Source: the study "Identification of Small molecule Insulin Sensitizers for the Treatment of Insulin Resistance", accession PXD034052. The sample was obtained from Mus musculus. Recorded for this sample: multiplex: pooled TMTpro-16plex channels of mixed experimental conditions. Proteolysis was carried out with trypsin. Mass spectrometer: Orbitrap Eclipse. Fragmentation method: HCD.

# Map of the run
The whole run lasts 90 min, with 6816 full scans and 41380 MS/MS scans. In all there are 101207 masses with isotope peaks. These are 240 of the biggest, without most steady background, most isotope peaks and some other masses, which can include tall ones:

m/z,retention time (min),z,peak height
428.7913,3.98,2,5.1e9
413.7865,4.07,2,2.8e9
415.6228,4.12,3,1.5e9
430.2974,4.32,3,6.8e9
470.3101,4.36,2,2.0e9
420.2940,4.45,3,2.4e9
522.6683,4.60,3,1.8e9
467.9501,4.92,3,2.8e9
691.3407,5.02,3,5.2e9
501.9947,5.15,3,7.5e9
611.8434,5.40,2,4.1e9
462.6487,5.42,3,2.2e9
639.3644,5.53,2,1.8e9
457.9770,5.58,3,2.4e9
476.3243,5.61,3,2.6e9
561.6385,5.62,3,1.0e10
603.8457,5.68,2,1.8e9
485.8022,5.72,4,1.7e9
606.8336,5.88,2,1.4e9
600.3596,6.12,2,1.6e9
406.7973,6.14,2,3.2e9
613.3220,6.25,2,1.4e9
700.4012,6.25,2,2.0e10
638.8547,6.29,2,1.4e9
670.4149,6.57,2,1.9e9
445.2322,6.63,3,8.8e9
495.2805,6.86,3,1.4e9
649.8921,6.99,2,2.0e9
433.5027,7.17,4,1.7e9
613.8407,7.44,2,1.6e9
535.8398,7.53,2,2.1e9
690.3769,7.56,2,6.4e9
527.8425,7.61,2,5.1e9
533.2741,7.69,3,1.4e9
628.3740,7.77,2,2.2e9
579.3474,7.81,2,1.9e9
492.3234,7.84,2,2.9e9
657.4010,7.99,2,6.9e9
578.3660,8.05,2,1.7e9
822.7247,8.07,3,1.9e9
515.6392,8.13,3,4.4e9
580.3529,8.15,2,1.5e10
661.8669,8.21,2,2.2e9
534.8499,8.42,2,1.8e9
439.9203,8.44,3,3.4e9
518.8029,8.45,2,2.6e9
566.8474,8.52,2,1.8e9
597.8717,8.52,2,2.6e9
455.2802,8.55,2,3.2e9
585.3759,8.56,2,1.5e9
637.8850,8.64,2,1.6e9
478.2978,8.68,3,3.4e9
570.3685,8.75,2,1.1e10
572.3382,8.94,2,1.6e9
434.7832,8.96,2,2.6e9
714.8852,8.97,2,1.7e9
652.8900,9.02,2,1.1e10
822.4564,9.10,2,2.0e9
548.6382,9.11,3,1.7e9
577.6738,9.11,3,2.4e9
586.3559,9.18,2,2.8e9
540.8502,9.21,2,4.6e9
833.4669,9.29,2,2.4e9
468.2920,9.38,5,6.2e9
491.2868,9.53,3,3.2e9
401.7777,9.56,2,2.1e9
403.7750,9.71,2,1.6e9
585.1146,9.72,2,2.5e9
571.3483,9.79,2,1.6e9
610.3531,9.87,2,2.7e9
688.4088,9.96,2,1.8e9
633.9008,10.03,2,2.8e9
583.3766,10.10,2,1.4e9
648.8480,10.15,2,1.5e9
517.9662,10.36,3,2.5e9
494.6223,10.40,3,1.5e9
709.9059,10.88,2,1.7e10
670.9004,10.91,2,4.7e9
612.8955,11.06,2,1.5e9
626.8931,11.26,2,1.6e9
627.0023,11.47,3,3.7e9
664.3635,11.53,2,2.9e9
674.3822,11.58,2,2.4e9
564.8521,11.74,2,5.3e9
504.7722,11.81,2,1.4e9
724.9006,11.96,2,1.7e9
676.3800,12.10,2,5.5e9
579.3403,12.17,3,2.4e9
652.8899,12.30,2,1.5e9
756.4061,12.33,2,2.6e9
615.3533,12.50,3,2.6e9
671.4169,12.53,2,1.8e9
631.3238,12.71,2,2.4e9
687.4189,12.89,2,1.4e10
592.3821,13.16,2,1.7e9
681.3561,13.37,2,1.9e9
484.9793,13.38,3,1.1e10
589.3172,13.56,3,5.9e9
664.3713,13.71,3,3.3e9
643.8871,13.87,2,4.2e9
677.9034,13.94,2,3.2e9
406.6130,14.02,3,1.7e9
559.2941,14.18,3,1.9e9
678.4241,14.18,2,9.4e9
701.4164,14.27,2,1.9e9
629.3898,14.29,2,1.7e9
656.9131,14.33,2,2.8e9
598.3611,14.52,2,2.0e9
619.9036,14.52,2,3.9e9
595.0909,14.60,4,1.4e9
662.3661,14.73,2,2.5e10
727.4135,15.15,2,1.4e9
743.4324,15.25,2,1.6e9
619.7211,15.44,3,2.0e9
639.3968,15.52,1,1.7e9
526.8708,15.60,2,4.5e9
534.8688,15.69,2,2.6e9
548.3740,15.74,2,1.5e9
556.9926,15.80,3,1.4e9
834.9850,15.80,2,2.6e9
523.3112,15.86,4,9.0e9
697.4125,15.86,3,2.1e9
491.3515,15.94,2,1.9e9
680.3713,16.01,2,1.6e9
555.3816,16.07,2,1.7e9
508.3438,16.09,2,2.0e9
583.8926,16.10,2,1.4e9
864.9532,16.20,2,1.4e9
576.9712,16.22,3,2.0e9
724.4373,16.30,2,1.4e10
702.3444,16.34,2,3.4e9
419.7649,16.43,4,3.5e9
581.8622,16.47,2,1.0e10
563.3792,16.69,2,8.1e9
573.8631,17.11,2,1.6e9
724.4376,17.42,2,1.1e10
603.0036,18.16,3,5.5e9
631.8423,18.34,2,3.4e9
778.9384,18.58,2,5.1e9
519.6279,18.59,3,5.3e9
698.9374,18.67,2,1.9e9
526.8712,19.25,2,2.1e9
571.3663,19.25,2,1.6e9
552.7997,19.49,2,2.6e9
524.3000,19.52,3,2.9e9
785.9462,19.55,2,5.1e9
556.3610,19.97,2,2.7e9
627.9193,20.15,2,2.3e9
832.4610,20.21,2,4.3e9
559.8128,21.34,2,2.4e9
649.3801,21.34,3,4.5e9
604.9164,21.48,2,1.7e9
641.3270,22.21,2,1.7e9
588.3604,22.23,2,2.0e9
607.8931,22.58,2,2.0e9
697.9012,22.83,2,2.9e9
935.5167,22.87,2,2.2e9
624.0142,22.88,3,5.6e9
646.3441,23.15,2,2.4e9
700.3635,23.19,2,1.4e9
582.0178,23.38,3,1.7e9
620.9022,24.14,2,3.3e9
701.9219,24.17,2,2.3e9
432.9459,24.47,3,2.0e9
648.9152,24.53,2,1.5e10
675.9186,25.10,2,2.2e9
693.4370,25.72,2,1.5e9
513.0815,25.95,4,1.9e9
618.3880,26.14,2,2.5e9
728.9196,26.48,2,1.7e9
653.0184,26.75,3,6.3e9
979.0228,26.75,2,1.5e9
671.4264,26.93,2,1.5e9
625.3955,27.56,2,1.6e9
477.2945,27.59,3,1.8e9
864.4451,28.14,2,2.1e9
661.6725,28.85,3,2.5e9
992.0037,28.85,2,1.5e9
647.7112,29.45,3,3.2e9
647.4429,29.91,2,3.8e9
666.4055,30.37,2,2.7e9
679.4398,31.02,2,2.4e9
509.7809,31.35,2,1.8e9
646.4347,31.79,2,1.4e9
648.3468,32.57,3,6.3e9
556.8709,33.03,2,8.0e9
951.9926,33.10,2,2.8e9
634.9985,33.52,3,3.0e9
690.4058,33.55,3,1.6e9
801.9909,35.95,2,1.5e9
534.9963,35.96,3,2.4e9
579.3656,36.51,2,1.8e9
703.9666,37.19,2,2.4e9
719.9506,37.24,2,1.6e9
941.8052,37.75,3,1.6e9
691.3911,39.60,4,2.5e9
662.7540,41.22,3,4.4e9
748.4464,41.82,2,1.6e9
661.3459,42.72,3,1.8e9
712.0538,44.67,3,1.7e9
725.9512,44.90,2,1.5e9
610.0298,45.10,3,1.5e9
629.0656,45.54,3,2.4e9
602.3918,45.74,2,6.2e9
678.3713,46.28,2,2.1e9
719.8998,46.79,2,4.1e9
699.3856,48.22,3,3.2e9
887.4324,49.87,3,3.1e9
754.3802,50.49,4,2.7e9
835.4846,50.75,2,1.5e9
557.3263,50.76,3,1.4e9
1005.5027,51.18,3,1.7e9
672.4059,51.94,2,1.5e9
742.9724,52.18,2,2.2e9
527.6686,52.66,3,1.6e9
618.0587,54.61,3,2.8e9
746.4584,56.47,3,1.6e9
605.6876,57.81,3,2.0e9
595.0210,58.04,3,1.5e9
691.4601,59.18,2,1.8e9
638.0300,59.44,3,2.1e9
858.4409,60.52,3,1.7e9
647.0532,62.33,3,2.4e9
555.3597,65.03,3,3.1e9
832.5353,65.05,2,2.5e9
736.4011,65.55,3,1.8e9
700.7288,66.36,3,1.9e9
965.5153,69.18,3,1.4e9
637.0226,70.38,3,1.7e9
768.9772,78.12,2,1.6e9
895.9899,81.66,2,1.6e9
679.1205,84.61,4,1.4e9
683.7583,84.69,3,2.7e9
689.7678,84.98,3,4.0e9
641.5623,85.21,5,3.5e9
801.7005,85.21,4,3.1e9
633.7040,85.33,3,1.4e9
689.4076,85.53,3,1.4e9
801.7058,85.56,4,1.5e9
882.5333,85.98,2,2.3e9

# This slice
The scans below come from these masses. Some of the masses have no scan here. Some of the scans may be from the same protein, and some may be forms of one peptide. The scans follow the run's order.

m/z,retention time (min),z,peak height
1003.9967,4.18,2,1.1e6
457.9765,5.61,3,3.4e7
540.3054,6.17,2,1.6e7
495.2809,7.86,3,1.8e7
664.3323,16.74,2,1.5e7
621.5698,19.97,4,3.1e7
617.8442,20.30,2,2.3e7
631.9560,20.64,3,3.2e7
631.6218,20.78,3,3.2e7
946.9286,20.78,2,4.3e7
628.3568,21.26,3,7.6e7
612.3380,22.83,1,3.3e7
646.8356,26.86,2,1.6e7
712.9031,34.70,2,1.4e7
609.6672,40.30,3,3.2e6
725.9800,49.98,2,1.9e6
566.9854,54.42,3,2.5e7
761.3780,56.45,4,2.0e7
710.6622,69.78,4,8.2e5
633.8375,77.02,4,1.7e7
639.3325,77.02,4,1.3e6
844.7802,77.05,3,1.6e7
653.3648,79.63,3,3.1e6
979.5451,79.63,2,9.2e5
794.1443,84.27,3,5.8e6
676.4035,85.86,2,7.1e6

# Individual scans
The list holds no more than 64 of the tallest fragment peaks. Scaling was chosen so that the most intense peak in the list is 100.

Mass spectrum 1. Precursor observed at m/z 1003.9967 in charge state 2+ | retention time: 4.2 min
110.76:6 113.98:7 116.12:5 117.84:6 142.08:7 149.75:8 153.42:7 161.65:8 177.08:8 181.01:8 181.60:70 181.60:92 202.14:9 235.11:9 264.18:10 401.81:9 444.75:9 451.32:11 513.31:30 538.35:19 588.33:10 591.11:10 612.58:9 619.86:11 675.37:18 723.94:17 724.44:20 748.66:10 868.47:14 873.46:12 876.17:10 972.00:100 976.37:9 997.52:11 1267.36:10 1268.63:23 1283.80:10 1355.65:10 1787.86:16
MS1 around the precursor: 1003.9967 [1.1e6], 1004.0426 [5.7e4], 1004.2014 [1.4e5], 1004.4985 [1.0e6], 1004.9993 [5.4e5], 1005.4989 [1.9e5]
What it could be:
- [+304.2071]-EM[+15.9949]ASPSSESNESK[+304.2071] (good, 90%)
Fragment annotation: 451.32 [y1] | 538.35 [y2] | 588.33 [b3-CH4SO] | 675.37 [b4-CH4SO] | 868.47 [y5] | 972.00 [p-CH4SO²⁺] | 997.52 [y6] | 1268.63 [y9]

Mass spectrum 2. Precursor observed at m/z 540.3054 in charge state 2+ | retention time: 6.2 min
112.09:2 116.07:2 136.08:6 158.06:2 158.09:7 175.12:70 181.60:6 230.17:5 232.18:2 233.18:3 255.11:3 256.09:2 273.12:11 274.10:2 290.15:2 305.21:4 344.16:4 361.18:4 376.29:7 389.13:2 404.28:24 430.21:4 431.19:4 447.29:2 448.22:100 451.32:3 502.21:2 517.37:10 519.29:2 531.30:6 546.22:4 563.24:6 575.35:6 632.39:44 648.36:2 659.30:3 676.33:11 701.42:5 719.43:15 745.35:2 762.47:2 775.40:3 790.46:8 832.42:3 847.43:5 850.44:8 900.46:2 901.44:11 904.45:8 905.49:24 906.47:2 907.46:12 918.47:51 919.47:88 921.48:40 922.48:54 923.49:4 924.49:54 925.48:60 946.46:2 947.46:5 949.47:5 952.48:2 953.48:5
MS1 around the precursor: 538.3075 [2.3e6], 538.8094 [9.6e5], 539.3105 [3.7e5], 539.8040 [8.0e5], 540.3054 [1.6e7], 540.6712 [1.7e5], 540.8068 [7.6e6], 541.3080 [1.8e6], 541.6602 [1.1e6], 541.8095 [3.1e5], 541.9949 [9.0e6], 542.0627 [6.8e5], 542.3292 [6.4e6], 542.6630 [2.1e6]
What it could be:
- [+304.2071]-VIDSADR (firm, 99%)
Fragment annotation: 112.09 [immonium R-NH3] | 158.09 [y1-NH3] | 175.12 [y1] | 256.09 [internal DSA-H2O] | 273.12 [y2-NH3] | 274.10 [internal DSA] | 290.15 [y2] | 305.21 [intact tag] | 344.16 [y3-NH3] | 361.18 [y3] | 376.29 [a1] | 389.13 [internal DSAD] | 404.28 [b1] | 430.21 [y4-H2O] | 431.19 [y4-NH3] | 448.22 [y4] | 517.37 [b2] | 531.30 [p-H2O²⁺] | 546.22 [y5-NH3] | 563.24 [y5] | 632.39 [b3] | 659.30 [y6-NH3] | 676.33 [y6] | 701.42 [b4-H2O] | 719.43 [b4] | 762.47 [a5] | 790.46 [b5] | 905.49 [b6]

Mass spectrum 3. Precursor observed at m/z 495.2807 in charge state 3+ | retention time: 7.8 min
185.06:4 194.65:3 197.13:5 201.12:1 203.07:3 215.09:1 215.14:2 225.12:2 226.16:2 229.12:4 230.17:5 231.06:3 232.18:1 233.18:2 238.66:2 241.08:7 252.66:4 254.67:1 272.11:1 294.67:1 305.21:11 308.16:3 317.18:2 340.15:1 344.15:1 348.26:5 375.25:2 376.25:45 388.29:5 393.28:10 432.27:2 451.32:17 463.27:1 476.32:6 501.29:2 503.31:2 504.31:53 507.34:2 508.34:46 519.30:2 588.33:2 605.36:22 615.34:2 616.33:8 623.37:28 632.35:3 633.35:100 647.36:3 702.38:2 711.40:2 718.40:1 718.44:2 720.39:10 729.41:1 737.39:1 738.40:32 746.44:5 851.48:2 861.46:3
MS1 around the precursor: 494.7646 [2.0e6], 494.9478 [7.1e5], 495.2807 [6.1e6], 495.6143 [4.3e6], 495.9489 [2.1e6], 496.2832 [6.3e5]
What it could be:
- [+304.2071]-AQELDDGK[+304.2071] (firm, 99%)
Fragment annotation: 201.12 [internal LD-CO] | 203.07 [internal DD-CO] | 226.16 [y1²⁺] | 229.12 [internal LD] | 231.06 [internal DD] | 254.67 [y2²⁺] | 305.21 [intact tag] | 344.15 [internal LDD] | 348.26 [a1] | 376.25 [b1] | 451.32 [y1] | 476.32 [a2] | 504.31 [b2] | 508.34 [y2] | 605.36 [a3] | 615.34 [b3-H2O] | 616.33 [b3-NH3] | 623.37 [y3] | 633.35 [b3] | 718.44 [a4] | 720.39 [y4-H2O] | 729.41 [b4-NH3] | 738.40 [y4] | 746.44 [b4] | 851.48 [y5] | 861.46 [b5]

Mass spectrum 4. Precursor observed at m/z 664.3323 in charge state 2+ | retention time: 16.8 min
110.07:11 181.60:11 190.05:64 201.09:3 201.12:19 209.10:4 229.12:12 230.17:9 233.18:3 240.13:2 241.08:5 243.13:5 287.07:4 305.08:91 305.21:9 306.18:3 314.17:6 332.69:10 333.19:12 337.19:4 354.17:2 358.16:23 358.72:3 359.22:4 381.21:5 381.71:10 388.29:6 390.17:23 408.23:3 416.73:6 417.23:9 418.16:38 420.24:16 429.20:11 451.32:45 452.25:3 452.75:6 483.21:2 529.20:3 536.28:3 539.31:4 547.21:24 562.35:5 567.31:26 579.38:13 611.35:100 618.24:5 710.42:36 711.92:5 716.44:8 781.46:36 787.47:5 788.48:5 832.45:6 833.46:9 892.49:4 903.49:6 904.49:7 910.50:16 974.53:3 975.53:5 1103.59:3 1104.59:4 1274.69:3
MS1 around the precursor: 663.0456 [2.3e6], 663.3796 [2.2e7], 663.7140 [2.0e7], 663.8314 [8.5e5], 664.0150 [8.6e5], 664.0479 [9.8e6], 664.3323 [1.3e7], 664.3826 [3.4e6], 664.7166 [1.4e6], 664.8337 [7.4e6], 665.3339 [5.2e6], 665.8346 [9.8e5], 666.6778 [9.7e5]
What it could be:
- [+42.0106]-M[+15.9949]DLEAVC[+57.0215]K[+304.2071] (firm, 99%)
Fragment annotation: 190.05 [b1] | 201.09 [internal EA] | 201.12 [internal DL-CO] | 229.12 [internal DL] | 241.08 [b2-CH4SO] | 243.13 [internal LE] | 287.07 [b2-H2O] | 305.08 [b2] | 305.21 [intact tag] | 314.17 [internal LEA] | 354.17 [b3-CH4SO] | 358.16 [internal DLE] | 390.17 [a3] | 418.16 [b3] | 429.20 [internal DLEA] | 451.32 [y1] | 483.21 [b4-CH4SO] | 529.20 [b4-H2O] | 547.21 [b4] | 611.35 [y2] | 618.24 [b5] | 710.42 [y3] | 781.46 [y4] | 892.49 [y5-H2O] | 910.50 [y5]

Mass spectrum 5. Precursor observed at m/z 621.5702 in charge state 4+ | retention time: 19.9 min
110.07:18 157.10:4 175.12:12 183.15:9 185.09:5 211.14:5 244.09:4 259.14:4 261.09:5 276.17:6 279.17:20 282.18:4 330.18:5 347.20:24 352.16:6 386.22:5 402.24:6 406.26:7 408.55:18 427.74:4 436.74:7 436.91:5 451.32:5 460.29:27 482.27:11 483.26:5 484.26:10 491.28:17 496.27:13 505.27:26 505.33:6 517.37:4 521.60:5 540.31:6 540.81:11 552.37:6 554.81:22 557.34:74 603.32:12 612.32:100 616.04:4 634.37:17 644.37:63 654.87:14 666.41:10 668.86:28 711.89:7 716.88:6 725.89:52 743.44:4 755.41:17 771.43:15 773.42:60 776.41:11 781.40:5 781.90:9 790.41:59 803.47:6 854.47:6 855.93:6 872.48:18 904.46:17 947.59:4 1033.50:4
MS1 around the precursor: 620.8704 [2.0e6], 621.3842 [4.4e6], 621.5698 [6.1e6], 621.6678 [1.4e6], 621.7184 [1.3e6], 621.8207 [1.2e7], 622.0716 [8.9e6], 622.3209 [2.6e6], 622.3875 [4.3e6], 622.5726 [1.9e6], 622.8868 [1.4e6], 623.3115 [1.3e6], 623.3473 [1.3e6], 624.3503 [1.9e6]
What it could be:
- [+304.2071]-TVEHTHVDINEMESPLATR (firm, 99%)
Fragment annotation: 110.07 [immonium H] | 157.10 [internal SP-CO] | 175.12 [y1] | 183.15 [internal PL-CO] | 185.09 [internal SP] | 211.14 [internal PL] | 244.09 [internal NE] | 259.14 [y2-NH3] | 261.09 [internal EM] | 276.17 [y2] | 279.17 [y5²⁺] | 282.18 [internal PLA] | 330.18 [y3-NH3] | 347.20 [y3] | 352.16 [internal HVD] | 386.22 [b4²⁺] | 406.26 [b1] | 408.55 [b8³⁺] | 427.74 [b5-H2O²⁺] | 436.74 [b5²⁺] | 460.29 [y4] | 484.26 [b10³⁺] | 496.27 [b6-H2O²⁺] | 505.27 [b6²⁺] | 505.33 [b2] | 540.31 [y5-NH3] | 554.81 [b7²⁺] | 557.34 [y5] | 603.32 [b8-H2O²⁺] | 612.32 [b8²⁺] | 634.37 [b3] | 644.37 [y6] | 668.86 [b9²⁺] | 716.88 [b10-H2O²⁺] | 725.89 [b10²⁺] | 743.44 [a4] | 755.41 [y7-H2O] | 771.43 [b4] | 773.42 [y7] | 781.40 [b11-H2O²⁺] | 781.90 [b11-NH3²⁺] | 790.41 [b11²⁺] | 854.47 [b5-H2O] | 855.93 [b12²⁺] | 872.48 [b5] | 904.46 [y8] | 1033.50 [y9]

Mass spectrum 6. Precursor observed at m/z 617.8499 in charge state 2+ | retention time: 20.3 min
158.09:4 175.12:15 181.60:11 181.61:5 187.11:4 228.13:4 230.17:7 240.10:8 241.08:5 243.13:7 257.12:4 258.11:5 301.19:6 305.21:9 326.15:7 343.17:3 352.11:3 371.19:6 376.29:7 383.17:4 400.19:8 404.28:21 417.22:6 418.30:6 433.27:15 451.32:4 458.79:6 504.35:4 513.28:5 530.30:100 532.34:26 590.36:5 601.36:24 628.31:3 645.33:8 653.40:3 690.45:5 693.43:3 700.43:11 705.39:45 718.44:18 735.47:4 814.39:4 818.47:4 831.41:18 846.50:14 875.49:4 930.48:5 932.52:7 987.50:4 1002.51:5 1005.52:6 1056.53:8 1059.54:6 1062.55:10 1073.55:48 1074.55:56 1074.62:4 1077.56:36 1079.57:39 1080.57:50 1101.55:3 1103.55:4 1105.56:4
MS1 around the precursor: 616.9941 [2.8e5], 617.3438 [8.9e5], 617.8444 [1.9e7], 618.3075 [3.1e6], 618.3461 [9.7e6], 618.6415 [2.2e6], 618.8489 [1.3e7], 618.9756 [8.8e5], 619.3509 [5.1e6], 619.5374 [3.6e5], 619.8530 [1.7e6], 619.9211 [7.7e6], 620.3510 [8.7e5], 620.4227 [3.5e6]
What it could be:
- [+304.2071]-VWDIGGQR (firm, 99%)
Fragment annotation: 158.09 [y1-NH3] | 175.12 [y1] | 228.13 [internal IGG] | 305.21 [intact tag] | 343.17 [y3-NH3] | 376.29 [a1] | 400.19 [y4-NH3] | 404.28 [b1] | 417.22 [y4] | 513.28 [y5-NH3] | 530.30 [y5] | 590.36 [b2] | 628.31 [y6-NH3] | 645.33 [y6] | 705.39 [b3] | 814.39 [y7-NH3] | 818.47 [b4] | 831.41 [y7] | 875.49 [b5] | 932.52 [b6]

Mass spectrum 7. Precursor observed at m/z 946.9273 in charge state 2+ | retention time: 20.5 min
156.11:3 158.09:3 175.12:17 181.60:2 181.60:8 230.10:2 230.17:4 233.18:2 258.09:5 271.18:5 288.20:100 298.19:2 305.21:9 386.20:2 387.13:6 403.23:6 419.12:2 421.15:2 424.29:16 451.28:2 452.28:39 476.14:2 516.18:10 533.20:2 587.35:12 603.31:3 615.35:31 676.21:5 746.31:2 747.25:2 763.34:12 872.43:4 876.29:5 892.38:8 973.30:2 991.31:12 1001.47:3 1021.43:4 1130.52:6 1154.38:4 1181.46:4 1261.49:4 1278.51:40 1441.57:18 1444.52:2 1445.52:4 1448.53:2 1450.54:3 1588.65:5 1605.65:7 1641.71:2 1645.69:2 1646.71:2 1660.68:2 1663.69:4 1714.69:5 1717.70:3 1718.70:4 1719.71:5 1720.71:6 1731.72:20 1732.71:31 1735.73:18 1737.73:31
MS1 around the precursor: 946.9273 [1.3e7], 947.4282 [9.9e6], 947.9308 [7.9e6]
What it could be:
- [+304.2071]-FYPC[+57.0215]EEC[+57.0215]AEDIR (firm, 99%)
Fragment annotation: 158.09 [y1-NH3] | 175.12 [y1] | 230.10 [internal PC[+57.0215]-CO] | 258.09 [internal PC[+57.0215]] | 271.18 [y2-NH3] | 288.20 [y2] | 305.21 [intact tag] | 386.20 [y3-NH3] | 387.13 [internal PC[+57.0215]E] | 403.23 [y3] | 419.12 [internal C[+57.0215]EE] | 421.15 [internal YPC[+57.0215]] | 424.29 [a1] | 452.28 [b1] | 476.14 [internal C[+57.0215]AED] | 516.18 [internal PC[+57.0215]EE] | 587.35 [a2] | 603.31 [y5] | 615.35 [b2] | 676.21 [internal PC[+57.0215]EEC[+57.0215]] | 746.31 [y6-NH3] | 747.25 [internal PC[+57.0215]EEC[+57.0215]A] | 763.34 [y6] | 872.43 [b4] | 892.38 [y7] | 1001.47 [b5] | 1021.43 [y8] | 1130.52 [b6] | 1181.46 [y9] | 1261.49 [y10-NH3] | 1278.51 [y10] | 1441.57 [y11] | 1605.65 [b10]

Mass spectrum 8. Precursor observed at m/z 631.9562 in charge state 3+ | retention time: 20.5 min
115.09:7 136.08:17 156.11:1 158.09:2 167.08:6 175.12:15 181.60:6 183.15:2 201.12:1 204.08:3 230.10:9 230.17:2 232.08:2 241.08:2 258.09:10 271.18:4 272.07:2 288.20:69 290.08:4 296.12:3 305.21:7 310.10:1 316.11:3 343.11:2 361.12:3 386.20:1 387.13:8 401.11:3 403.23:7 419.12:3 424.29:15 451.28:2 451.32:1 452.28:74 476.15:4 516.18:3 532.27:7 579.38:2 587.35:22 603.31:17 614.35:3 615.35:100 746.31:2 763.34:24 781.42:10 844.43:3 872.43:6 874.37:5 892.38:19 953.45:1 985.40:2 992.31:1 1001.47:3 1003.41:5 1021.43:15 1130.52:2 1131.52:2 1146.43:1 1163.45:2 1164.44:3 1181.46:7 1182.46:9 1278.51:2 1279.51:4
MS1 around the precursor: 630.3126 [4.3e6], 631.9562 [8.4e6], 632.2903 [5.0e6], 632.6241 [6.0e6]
What it could be:
- [+304.2071]-FYPC[+57.0215]EEC[+57.0215]AEDIR with an M+1 precursor (firm, 99%)
Fragment annotation: 136.08 [immonium Y] | 158.09 [y1-NH3] | 175.12 [y1] | 204.08 [internal C[+57.0215]A-CO] | 230.10 [internal PC[+57.0215]-CO] | 232.08 [internal C[+57.0215]A] | 258.09 [internal PC[+57.0215]] | 271.18 [y2-NH3] | 272.07 [internal C[+57.0215]E-H2O] | 288.20 [y2] | 290.08 [internal C[+57.0215]E] | 305.21 [intact tag] | 316.11 [internal AED] | 343.11 [internal EC[+57.0215]A-H2O] | 361.12 [internal EC[+57.0215]A] | 386.20 [y3-NH3] | 387.13 [internal PC[+57.0215]E] | 401.11 [internal C[+57.0215]EE-H2O] | 403.23 [y3] | 419.12 [internal C[+57.0215]EE] | 424.29 [a1] | 452.28 [b1] | 476.15 [internal C[+57.0215]AED] | 516.18 [internal PC[+57.0215]EE] | 532.27 [y4] | 587.35 [a2] | 603.31 [y5] | 615.35 [b2] | 746.31 [y6-NH3] | 763.34 [y6] | 844.43 [a4] | 872.43 [b4] | 874.37 [y7-H2O] | 892.38 [y7] | 1001.47 [b5] | 1003.41 [y8-H2O] | 1021.43 [y8] | 1130.52 [b6] | 1131.52 [b6 13C] | 1163.45 [y9-H2O] | 1164.44 [y9-NH3] | 1181.46 [y9] | 1182.46 [y9 13C] | 1278.51 [y10] | 1279.51 [y10 13C]

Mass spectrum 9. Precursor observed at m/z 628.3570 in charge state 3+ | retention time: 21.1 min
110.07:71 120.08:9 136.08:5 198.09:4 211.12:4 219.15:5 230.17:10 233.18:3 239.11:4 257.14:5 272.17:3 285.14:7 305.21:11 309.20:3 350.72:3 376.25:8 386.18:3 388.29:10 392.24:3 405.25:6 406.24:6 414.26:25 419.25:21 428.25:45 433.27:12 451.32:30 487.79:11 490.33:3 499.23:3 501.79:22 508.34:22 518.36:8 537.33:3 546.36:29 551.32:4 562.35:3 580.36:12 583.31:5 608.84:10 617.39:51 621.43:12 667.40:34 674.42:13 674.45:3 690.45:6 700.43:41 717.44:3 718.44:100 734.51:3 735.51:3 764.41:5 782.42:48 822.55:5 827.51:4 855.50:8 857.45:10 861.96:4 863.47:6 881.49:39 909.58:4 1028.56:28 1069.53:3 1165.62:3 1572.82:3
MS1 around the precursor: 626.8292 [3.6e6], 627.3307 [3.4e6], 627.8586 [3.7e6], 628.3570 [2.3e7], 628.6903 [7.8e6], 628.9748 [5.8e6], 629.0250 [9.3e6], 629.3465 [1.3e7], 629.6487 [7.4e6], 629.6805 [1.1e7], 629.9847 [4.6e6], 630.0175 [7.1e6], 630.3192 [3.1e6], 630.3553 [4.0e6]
What it could be:
- [+304.2071]-AGIATHFVDSEK[+304.2071] (firm, 99%)
Fragment annotation: 110.07 [immonium H] | 120.08 [immonium F] | 211.12 [internal TH-CO] | 239.11 [internal TH] | 257.14 [internal HF-CO] | 285.14 [internal HF] | 305.21 [intact tag] | 376.25 [b1] | 386.18 [internal THF] | 419.25 [b6-H2O²⁺] | 428.25 [b6²⁺] | 433.27 [b2] | 451.32 [y1] | 499.23 [internal HFVD] | 501.79 [b7²⁺] | 518.36 [a3] | 546.36 [b3] | 551.32 [b8²⁺] | 562.35 [y2-H2O] | 580.36 [y2] | 583.31 [y7²⁺] | 608.84 [b9²⁺] | 617.39 [b4] | 667.40 [y3] | 690.45 [a5] | 700.43 [b5-H2O] | 718.44 [b5] | 764.41 [y4-H2O] | 782.42 [y4] | 827.51 [a6] | 855.50 [b6] | 863.47 [y5-H2O] | 881.49 [y5] | 1028.56 [y6] | 1165.62 [y7]

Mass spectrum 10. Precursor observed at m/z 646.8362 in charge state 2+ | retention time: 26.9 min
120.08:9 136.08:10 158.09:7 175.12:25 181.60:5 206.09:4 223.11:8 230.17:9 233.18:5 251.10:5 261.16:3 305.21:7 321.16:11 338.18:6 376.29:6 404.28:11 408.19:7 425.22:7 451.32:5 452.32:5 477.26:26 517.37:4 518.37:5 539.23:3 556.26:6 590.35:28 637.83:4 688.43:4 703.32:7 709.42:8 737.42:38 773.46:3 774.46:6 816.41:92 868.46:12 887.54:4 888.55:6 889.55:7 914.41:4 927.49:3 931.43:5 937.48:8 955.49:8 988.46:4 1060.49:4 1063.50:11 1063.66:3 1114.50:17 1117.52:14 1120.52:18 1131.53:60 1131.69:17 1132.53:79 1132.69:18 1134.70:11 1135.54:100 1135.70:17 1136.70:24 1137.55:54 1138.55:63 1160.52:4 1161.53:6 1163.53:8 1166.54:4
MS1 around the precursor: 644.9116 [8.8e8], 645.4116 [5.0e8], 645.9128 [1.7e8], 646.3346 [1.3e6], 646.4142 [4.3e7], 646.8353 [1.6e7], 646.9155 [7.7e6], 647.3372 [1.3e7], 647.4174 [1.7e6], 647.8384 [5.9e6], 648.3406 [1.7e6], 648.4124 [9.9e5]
What it could be:
- [+304.2071]-GDLFMSYR (firm, 99%)
Fragment annotation: 120.08 [immonium F] | 136.08 [immonium Y] | 158.09 [y1-NH3] | 175.12 [y1] | 305.21 [intact tag] | 321.16 [y2-NH3] | 338.18 [y2] | 408.19 [y3-NH3] | 425.22 [y3] | 477.26 [b2] | 539.23 [y4-NH3] | 556.26 [y4] | 590.35 [b3] | 637.83 [p-H2O²⁺] | 703.32 [y5] | 709.42 [a4] | 737.42 [b4] | 816.41 [y6] | 868.46 [b5] | 914.41 [y7-NH3] | 927.49 [a6] | 931.43 [y7] | 937.48 [b6-H2O] | 955.49 [b6]

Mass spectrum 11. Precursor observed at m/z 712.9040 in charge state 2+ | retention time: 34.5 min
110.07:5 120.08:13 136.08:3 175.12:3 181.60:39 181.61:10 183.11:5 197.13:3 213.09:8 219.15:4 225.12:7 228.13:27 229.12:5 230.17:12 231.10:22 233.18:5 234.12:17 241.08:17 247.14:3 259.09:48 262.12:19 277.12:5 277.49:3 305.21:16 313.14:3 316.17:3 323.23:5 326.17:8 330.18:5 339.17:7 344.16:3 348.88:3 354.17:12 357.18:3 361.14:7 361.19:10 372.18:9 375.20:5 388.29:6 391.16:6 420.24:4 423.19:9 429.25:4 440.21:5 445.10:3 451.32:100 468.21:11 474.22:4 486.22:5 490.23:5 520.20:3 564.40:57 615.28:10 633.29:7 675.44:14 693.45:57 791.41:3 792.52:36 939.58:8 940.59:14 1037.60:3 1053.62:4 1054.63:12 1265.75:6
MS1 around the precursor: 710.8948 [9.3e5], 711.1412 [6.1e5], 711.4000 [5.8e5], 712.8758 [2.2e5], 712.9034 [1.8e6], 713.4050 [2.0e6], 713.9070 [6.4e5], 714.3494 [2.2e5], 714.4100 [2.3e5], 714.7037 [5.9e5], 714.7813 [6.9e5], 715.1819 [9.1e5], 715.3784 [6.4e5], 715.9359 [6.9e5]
What it could be:
- EEINFVEIK[+304.2071] (firm, 99%)
Fragment annotation: 120.08 [immonium F] | 219.15 [internal FV-CO] | 228.13 [internal IN] | 229.12 [internal VE] | 231.10 [a2] | 234.12 [internal NF-CO] | 241.08 [b2-H2O] | 247.14 [internal FV] | 259.09 [b2] | 262.12 [internal NF] | 305.21 [intact tag] | 339.17 [internal EIN-H2O] | 354.17 [b3-H2O] | 357.18 [internal EIN] | 361.19 [internal NFV] | 372.18 [b3] | 375.20 [internal INF] | 451.32 [y1] | 468.21 [b4-H2O] | 486.22 [b4] | 490.23 [internal NFVE] | 564.40 [y2] | 615.28 [b5-H2O] | 633.29 [b5] | 675.44 [y3-H2O] | 693.45 [y3] | 792.52 [y4] | 939.58 [y5] | 1053.62 [y6]

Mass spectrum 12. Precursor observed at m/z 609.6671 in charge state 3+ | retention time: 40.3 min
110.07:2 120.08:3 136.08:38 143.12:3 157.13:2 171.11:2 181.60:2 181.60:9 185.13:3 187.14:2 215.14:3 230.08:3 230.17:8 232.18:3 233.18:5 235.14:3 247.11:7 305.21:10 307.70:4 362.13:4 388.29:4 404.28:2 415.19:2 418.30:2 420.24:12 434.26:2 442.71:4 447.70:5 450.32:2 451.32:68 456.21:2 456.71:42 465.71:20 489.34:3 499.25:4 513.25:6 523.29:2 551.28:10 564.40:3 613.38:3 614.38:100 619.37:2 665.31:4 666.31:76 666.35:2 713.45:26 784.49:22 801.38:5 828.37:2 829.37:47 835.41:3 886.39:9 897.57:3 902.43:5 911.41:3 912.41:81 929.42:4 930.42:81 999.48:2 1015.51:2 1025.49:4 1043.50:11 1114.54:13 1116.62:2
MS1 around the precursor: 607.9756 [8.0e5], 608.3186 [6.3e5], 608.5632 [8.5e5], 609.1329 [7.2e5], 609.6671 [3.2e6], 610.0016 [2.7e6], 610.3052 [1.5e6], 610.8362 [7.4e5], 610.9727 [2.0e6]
What it could be:
- [+304.2071]-DMDYTLAVYK[+304.2071] (firm, 99%)
Fragment annotation: 136.08 [immonium Y] | 143.12 [internal AV-CO] | 157.13 [internal LA-CO] | 171.11 [internal AV] | 185.13 [internal LA] | 187.14 [internal TL-CO] | 215.14 [internal TL] | 305.21 [intact tag] | 307.70 [y2²⁺] | 420.24 [b1] | 451.32 [y1] | 523.29 [a2] | 551.28 [b2] | 614.38 [y2] | 666.31 [b3] | 713.45 [y3] | 784.49 [y4] | 801.38 [a4] | 829.37 [b4] | 897.57 [y5] | 902.43 [a5] | 912.41 [b5-H2O] | 930.42 [b5] | 1015.51 [a6] | 1025.49 [b6-H2O] | 1043.50 [b6] | 1114.54 [b7]

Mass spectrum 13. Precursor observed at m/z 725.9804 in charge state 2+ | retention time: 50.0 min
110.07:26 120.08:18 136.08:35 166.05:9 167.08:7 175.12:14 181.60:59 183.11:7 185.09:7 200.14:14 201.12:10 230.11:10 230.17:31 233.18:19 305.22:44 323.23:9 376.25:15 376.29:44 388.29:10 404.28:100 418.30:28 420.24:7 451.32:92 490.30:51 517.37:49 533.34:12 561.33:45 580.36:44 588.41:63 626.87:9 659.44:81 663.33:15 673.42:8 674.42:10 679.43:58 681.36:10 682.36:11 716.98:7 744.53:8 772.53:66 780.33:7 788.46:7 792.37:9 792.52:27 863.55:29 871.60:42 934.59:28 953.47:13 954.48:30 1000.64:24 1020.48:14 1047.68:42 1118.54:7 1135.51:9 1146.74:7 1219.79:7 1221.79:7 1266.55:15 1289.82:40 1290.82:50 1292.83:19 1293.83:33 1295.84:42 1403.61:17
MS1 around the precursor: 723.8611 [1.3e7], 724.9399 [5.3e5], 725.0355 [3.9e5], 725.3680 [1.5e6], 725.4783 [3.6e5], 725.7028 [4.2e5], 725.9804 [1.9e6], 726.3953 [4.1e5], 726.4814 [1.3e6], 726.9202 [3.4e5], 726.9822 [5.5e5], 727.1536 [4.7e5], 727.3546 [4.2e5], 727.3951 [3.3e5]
What it could be:
- [+304.2071]-VLAAIVEK[+304.2071] (firm, 99%)
Fragment annotation: 305.22 [intact tag] | 376.29 [a1] | 404.28 [b1] | 451.32 [y1] | 517.37 [b2] | 580.36 [y2] | 588.41 [b3] | 659.44 [b4] | 679.43 [y3] | 716.98 [p-H2O²⁺] | 744.53 [a5] | 772.53 [b5] | 792.52 [y4] | 863.55 [y5] | 871.60 [b6] | 934.59 [y6] | 1000.64 [b7] | 1047.68 [y7]

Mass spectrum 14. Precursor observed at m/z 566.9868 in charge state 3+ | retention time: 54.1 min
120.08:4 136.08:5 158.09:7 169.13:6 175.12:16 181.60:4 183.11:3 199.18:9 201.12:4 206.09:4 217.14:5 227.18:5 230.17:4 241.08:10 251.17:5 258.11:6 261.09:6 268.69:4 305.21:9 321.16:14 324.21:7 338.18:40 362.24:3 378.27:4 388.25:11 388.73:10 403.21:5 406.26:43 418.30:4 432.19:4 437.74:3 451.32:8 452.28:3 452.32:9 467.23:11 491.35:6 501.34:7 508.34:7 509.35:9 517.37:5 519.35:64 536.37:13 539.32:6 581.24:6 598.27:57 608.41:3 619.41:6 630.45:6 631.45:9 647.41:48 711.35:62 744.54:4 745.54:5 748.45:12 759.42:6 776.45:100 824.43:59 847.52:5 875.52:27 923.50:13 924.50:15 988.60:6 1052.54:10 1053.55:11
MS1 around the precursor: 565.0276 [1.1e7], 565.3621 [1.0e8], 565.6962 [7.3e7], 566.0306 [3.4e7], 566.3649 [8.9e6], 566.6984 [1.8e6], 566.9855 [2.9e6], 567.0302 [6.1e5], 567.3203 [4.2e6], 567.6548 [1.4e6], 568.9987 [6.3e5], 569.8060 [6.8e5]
What it could be:
- [+304.2071]-TLQEVLIMEYR (firm, 99%)
Fragment annotation: 136.08 [immonium Y] | 158.09 [y1-NH3] | 175.12 [y1] | 199.18 [internal LI-CO] | 227.18 [internal LI] | 258.11 [internal QE] | 261.09 [internal ME] | 305.21 [intact tag] | 321.16 [y2-NH3] | 338.18 [y2] | 378.27 [a1] | 406.26 [b1] | 467.23 [y3] | 491.35 [a2] | 501.34 [b2-H2O] | 519.35 [b2] | 581.24 [y4-NH3] | 598.27 [y4] | 619.41 [a3] | 647.41 [b3] | 711.35 [y5] | 748.45 [a4] | 759.42 [b4-NH3] | 776.45 [b4] | 824.43 [y6] | 847.52 [a5] | 875.52 [b5] | 923.50 [y7] | 924.50 [y7 13C] | 988.60 [b6] | 1052.54 [y8] | 1053.55 [y8 13C]

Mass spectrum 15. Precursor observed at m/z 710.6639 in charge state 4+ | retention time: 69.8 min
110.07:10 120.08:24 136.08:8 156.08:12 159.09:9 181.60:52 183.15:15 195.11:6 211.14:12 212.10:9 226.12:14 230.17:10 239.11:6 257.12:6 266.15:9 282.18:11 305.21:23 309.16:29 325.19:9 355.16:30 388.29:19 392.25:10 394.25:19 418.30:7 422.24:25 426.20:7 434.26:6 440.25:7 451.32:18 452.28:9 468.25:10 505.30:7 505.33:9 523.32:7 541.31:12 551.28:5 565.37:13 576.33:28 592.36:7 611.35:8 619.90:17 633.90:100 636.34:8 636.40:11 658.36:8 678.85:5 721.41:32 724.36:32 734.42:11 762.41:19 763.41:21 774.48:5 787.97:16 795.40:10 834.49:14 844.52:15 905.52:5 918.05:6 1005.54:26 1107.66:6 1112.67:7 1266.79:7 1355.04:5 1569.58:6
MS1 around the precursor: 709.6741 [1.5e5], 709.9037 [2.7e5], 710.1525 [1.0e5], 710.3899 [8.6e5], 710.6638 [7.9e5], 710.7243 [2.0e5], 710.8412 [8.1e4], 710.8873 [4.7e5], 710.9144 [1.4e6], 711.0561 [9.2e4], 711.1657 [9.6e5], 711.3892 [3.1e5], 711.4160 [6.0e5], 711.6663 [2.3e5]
What it could be:
- [+304.2071]-SISEIK[+304.2071]PPNLFPLAPQEITH (firm, 99%)
Fragment annotation: 110.07 [immonium H] | 120.08 [immonium F] | 156.08 [y1] | 239.11 [y2-H2O] | 257.12 [y2] | 282.18 [internal PLA] | 305.21 [intact tag] | 309.16 [internal PPN] | 325.19 [internal PNL] | 355.16 [internal PQE] | 392.25 [b1] | 422.24 [internal PPNL] | 426.20 [internal APQE] | 468.25 [internal PQEI] | 505.33 [b2] | 592.36 [b3] | 633.90 [b6²⁺] | 636.34 [internal PLAPQE] | 721.41 [b4] | 724.36 [y6] | 787.97 [b9²⁺] | 795.40 [y7] | 834.49 [b5] | 844.52 [b10²⁺] | 918.05 [b11²⁺] | 1005.54 [y9] | 1266.79 [b6]

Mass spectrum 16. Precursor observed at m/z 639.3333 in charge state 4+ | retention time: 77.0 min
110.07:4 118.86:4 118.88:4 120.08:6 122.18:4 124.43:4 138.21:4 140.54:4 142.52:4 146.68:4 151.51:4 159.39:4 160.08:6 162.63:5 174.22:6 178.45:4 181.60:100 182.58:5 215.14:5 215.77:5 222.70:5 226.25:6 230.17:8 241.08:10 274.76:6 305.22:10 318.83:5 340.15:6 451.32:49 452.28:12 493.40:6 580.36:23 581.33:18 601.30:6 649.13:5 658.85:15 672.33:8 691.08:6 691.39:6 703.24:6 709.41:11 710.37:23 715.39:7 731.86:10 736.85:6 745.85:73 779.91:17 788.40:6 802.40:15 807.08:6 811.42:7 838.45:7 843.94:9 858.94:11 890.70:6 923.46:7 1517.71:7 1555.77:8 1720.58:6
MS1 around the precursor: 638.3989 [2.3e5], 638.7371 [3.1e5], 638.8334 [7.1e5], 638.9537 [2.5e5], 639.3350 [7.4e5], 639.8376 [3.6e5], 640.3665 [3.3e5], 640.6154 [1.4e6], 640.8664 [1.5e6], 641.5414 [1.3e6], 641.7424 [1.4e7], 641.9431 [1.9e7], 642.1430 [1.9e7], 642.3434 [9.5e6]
What it could be:
- [+304.2071]-FEETGQELTELLEEEK[+304.2071] + a sodium ion in place of a proton (+21.982 Da) (site open) (good, 90%)
Fragment annotation: 120.08 [immonium F] | 305.22 [intact tag] | 451.32 [y1] | 452.28 [b1] | 580.36 [y2] | 581.33 [b2] | 658.85 [y8²⁺] | 691.39 [y3-H2O] | 709.41 [y3] | 710.37 [b3] | 715.39 [y9²⁺] | 779.91 [y10²⁺] | 811.42 [b4] | 838.45 [y4] | 843.94 [y11²⁺]

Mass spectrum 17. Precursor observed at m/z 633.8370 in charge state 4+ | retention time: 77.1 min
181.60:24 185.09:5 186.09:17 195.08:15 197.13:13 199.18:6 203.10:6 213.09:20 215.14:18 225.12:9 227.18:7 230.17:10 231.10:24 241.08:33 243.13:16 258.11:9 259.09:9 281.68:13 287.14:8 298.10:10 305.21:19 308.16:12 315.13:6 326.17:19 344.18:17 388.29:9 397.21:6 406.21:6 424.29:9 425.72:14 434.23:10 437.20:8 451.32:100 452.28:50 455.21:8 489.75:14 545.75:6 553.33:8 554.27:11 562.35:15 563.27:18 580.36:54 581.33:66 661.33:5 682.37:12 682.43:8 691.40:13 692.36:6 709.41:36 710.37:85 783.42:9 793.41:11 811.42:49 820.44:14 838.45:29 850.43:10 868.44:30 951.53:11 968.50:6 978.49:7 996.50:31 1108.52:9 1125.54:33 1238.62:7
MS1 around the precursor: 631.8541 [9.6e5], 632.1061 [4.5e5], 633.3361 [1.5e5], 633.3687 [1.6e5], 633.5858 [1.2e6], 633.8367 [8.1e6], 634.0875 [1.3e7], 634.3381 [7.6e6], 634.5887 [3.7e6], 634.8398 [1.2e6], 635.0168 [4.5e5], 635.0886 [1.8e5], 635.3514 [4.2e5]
Relative to scan 16, the neutral mass is about 21.99 Da lighter. Shared peaks include that scan's b1, b2, b3, b4, y1, y2, y3 and y4.
What it could be:
- [+304.2071]-FEETGQELTELLEEEK[+304.2071] (firm, 99%)
Fragment annotation: 186.09 [internal GQ] | 197.13 [internal LT-H2O] | 199.18 [internal LL-CO] | 203.10 [internal ET-CO] | 213.09 [internal ET-H2O] | 215.14 [internal LT] | 225.12 [internal EL-H2O] | 227.18 [internal LL] | 231.10 [internal ET] | 241.08 [internal EE-H2O] | 243.13 [internal EL] | 258.11 [internal QE] | 259.09 [internal EE] | 281.68 [y2-H2O²⁺] | 287.14 [internal TGQ] | 305.21 [intact tag] | 315.13 [internal GQE] | 326.17 [internal ELT-H2O] | 344.18 [internal ELT] | 424.29 [a1] | 451.32 [y1] | 452.28 [b1] | 553.33 [a2] | 562.35 [y2-H2O] | 580.36 [y2] | 581.33 [b2] | 682.37 [a3] | 691.40 [y3-H2O] | 692.36 [b3-H2O] | 709.41 [y3] | 710.37 [b3] | 783.42 [a4] | 793.41 [b4-H2O] | 811.42 [b4] | 820.44 [y4-H2O] | 838.45 [y4] | 850.43 [b5-H2O] | 868.44 [b5] | 951.53 [y5] | 968.50 [a6] | 978.49 [b6-H2O] | 996.50 [b6] | 1108.52 [b7-NH3] | 1125.54 [b7] | 1238.62 [b8]

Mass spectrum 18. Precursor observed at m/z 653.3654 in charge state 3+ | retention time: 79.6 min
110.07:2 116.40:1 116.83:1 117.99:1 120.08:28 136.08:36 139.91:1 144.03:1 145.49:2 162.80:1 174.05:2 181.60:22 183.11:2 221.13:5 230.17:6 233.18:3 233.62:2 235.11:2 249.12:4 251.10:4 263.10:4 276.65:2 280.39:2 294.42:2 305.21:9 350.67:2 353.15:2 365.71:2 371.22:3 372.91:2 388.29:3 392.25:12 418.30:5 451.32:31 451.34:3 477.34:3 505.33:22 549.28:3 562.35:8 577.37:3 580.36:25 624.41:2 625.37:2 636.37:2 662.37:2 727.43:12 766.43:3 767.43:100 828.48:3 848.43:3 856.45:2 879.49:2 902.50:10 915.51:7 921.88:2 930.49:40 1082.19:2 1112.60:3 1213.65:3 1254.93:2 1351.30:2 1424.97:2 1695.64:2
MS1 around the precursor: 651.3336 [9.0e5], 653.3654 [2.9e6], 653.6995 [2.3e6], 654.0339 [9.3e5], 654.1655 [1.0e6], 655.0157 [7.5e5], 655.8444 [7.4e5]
What it could be:
- [+304.2071]-SLFDYISTFEK[+304.2071] (firm, 99%)
Fragment annotation: 120.08 [immonium F] | 136.08 [immonium Y] | 221.13 [internal TF-CO] | 235.11 [internal FD-CO] | 249.12 [internal TF] | 263.10 [internal FD] | 305.21 [intact tag] | 392.25 [b1] | 451.32 [y1] | 477.34 [a2] | 505.33 [b2] | 562.35 [y2-H2O] | 580.36 [y2] | 624.41 [a3] | 727.43 [y3] | 767.43 [b4] | 828.48 [y4] | 902.50 [a5] | 915.51 [y5] | 930.49 [b5] | 1112.60 [b7-H2O] | 1213.65 [b8-H2O]

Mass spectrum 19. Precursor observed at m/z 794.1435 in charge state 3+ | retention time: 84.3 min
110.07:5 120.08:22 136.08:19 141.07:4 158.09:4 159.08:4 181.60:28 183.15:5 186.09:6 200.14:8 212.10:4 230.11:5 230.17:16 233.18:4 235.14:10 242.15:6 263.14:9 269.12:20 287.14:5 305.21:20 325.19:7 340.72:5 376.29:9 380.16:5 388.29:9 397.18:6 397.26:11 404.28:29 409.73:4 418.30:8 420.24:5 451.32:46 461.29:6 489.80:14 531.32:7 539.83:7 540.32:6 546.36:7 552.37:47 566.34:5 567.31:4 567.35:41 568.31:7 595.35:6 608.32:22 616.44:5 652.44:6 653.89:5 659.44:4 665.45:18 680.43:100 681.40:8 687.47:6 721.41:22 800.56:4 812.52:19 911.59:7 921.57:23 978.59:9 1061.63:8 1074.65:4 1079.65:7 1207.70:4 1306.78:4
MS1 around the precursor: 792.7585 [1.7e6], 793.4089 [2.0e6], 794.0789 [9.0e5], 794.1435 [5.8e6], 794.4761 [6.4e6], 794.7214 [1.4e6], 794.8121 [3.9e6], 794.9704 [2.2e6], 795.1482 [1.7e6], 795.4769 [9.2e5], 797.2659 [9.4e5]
What it could be:
- [+304.2071]-VYLIQGTQVYVFLTK[+304.2071] (firm, 99%)
Fragment annotation: 120.08 [immonium F] | 136.08 [immonium Y] | 141.07 [internal GT-H2O] | 158.09 [internal QG-CO] | 159.08 [internal GT] | 186.09 [internal QG] | 212.10 [internal TQ-H2O] | 230.11 [internal TQ] | 235.14 [internal VY-CO] | 242.15 [internal IQ] | 263.14 [internal VY] | 269.12 [internal QGT-H2O] | 287.14 [internal QGT] | 305.21 [intact tag] | 376.29 [a1] | 404.28 [b1] | 451.32 [y1] | 552.37 [y2] | 567.35 [b2] | 652.44 [a3] | 665.45 [y3] | 680.43 [b3] | 812.52 [y4] | 911.59 [y5] | 921.57 [b5] | 978.59 [b6] | 1061.63 [b7-H2O] | 1074.65 [y6] | 1079.65 [b7] | 1207.70 [b8] | 1306.78 [b9]

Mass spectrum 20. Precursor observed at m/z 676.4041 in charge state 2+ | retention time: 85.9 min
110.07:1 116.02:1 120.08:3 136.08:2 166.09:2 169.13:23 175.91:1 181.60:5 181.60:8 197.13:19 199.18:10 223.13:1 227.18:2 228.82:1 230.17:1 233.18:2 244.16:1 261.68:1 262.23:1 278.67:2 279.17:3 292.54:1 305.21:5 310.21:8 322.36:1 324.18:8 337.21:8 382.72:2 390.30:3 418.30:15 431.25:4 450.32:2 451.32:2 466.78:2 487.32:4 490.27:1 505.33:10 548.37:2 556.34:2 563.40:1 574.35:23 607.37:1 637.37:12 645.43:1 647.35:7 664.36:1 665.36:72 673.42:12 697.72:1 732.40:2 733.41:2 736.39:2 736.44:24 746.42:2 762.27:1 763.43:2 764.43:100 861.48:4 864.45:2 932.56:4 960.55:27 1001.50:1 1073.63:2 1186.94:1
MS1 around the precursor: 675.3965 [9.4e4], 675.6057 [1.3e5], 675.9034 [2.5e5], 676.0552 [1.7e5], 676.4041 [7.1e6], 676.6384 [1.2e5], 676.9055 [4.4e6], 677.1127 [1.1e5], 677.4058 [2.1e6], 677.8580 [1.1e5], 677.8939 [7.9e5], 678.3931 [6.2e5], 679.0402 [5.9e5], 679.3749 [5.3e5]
What it could be:
- [+304.2071]-LSC[+57.0215]VPVLIF (firm, 99%)
Fragment annotation: 120.08 [immonium F] | 166.09 [y1] | 169.13 [internal VP-CO] | 197.13 [internal VP] | 199.18 [internal LI-CO] | 227.18 [internal LI] | 279.17 [y2] | 305.21 [intact tag] | 310.21 [internal PVL] | 390.30 [a1] | 418.30 [b1] | 487.32 [b2-H2O] | 505.33 [b2] | 637.37 [a3] | 647.35 [b3-H2O] | 665.36 [b3] | 736.44 [a4] | 746.42 [b4-H2O] | 764.43 [b4] | 861.48 [b5] | 932.56 [a6] | 960.55 [b6] | 1073.63 [b7]

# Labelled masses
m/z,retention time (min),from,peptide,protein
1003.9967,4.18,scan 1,[+304.2071]-EM[+15.9949]ASPSSESNESK[+304.2071],Sec23ip
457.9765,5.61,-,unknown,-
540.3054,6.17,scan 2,[+304.2071]-VIDSADR,Arl3
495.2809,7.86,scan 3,[+304.2071]-AQELDDGK[+304.2071],Pgm3
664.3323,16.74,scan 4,[+42.0106]-M[+15.9949]DLEAVC[+57.0215]K[+304.2071],Pgm3
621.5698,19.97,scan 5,[+304.2071]-TVEHTHVDINEMESPLATR,Nt5c2
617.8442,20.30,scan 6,[+304.2071]-VWDIGGQR,Arl3
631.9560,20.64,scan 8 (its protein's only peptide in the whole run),[+304.2071]-FYPC[+57.0215]EEC[+57.0215]AEDIR with an M+1 precursor,Gfer (rests on one peptide)
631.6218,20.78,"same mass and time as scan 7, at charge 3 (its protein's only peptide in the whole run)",[+304.2071]-FYPC[+57.0215]EEC[+57.0215]AEDIR,Gfer (rests on one peptide)
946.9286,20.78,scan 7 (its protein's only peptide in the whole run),[+304.2071]-FYPC[+57.0215]EEC[+57.0215]AEDIR,Gfer (rests on one peptide)
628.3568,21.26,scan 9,[+304.2071]-AGIATHFVDSEK[+304.2071],Hibch
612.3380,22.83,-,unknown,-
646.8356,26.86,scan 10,[+304.2071]-GDLFMSYR,Nt5c2
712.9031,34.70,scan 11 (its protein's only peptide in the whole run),EEINFVEIK[+304.2071],Prcc (rests on one peptide)
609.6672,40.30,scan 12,[+304.2071]-DMDYTLAVYK[+304.2071],Nt5c2
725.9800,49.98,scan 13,[+304.2071]-VLAAIVEK[+304.2071],Pgm3
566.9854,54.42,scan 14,[+304.2071]-TLQEVLIMEYR,Hibch
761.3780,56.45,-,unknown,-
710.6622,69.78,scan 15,[+304.2071]-SISEIK[+304.2071]PPNLFPLAPQEITH,Nt5c2
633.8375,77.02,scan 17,[+304.2071]-FEETGQELTELLEEEK[+304.2071],Arl3
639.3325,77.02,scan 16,[+304.2071]-FEETGQELTELLEEEK[+304.2071] + a sodium ion in place of a proton (+21.982 Da) (site open),Arl3
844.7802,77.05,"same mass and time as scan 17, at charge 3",[+304.2071]-FEETGQELTELLEEEK[+304.2071],Arl3
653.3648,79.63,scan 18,[+304.2071]-SLFDYISTFEK[+304.2071],Sec23ip
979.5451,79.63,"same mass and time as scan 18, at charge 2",[+304.2071]-SLFDYISTFEK[+304.2071],Sec23ip
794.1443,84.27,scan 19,[+304.2071]-VYLIQGTQVYVFLTK[+304.2071],Hpx
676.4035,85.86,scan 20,[+304.2071]-LSC[+57.0215]VPVLIF,Arl3

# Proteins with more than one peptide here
- Scans 1 and 18: 2 peptides of SEC23-interacting protein (Sec23ip, Q6NZC7). These scans cover residues 653-663 and 732-744 of its 998 residues.
- Scans 2, 6, 16, 17 and 20: 4 peptides of ADP-ribosylation factor-like protein 3 (Arl3, Q9WUL7). These scans cover residues 65-72, 91-97 and 100-124 of its 182 residues.
- Scans 3, 4 and 13: 3 peptides of Phosphoacetylglucosamine mutase (Pgm3, Q9CYR6). These scans cover residues 1-8, 105-112 and 391-398 of its 542 residues.
- Scans 5, 10, 12 and 15: 4 peptides of Cytosolic purine 5'-nucleotidase (Nt5c2, Q3V1L4). These scans cover residues 52-61, 188-195, 489-507 and 527-546 of its 560 residues.
- Scans 9 and 14: 2 peptides of 3-hydroxyisobutyryl-CoA hydrolase, mitochondrial (Hibch, Q8QZS1). These scans cover residues 209-220 and 320-330 of its 385 residues.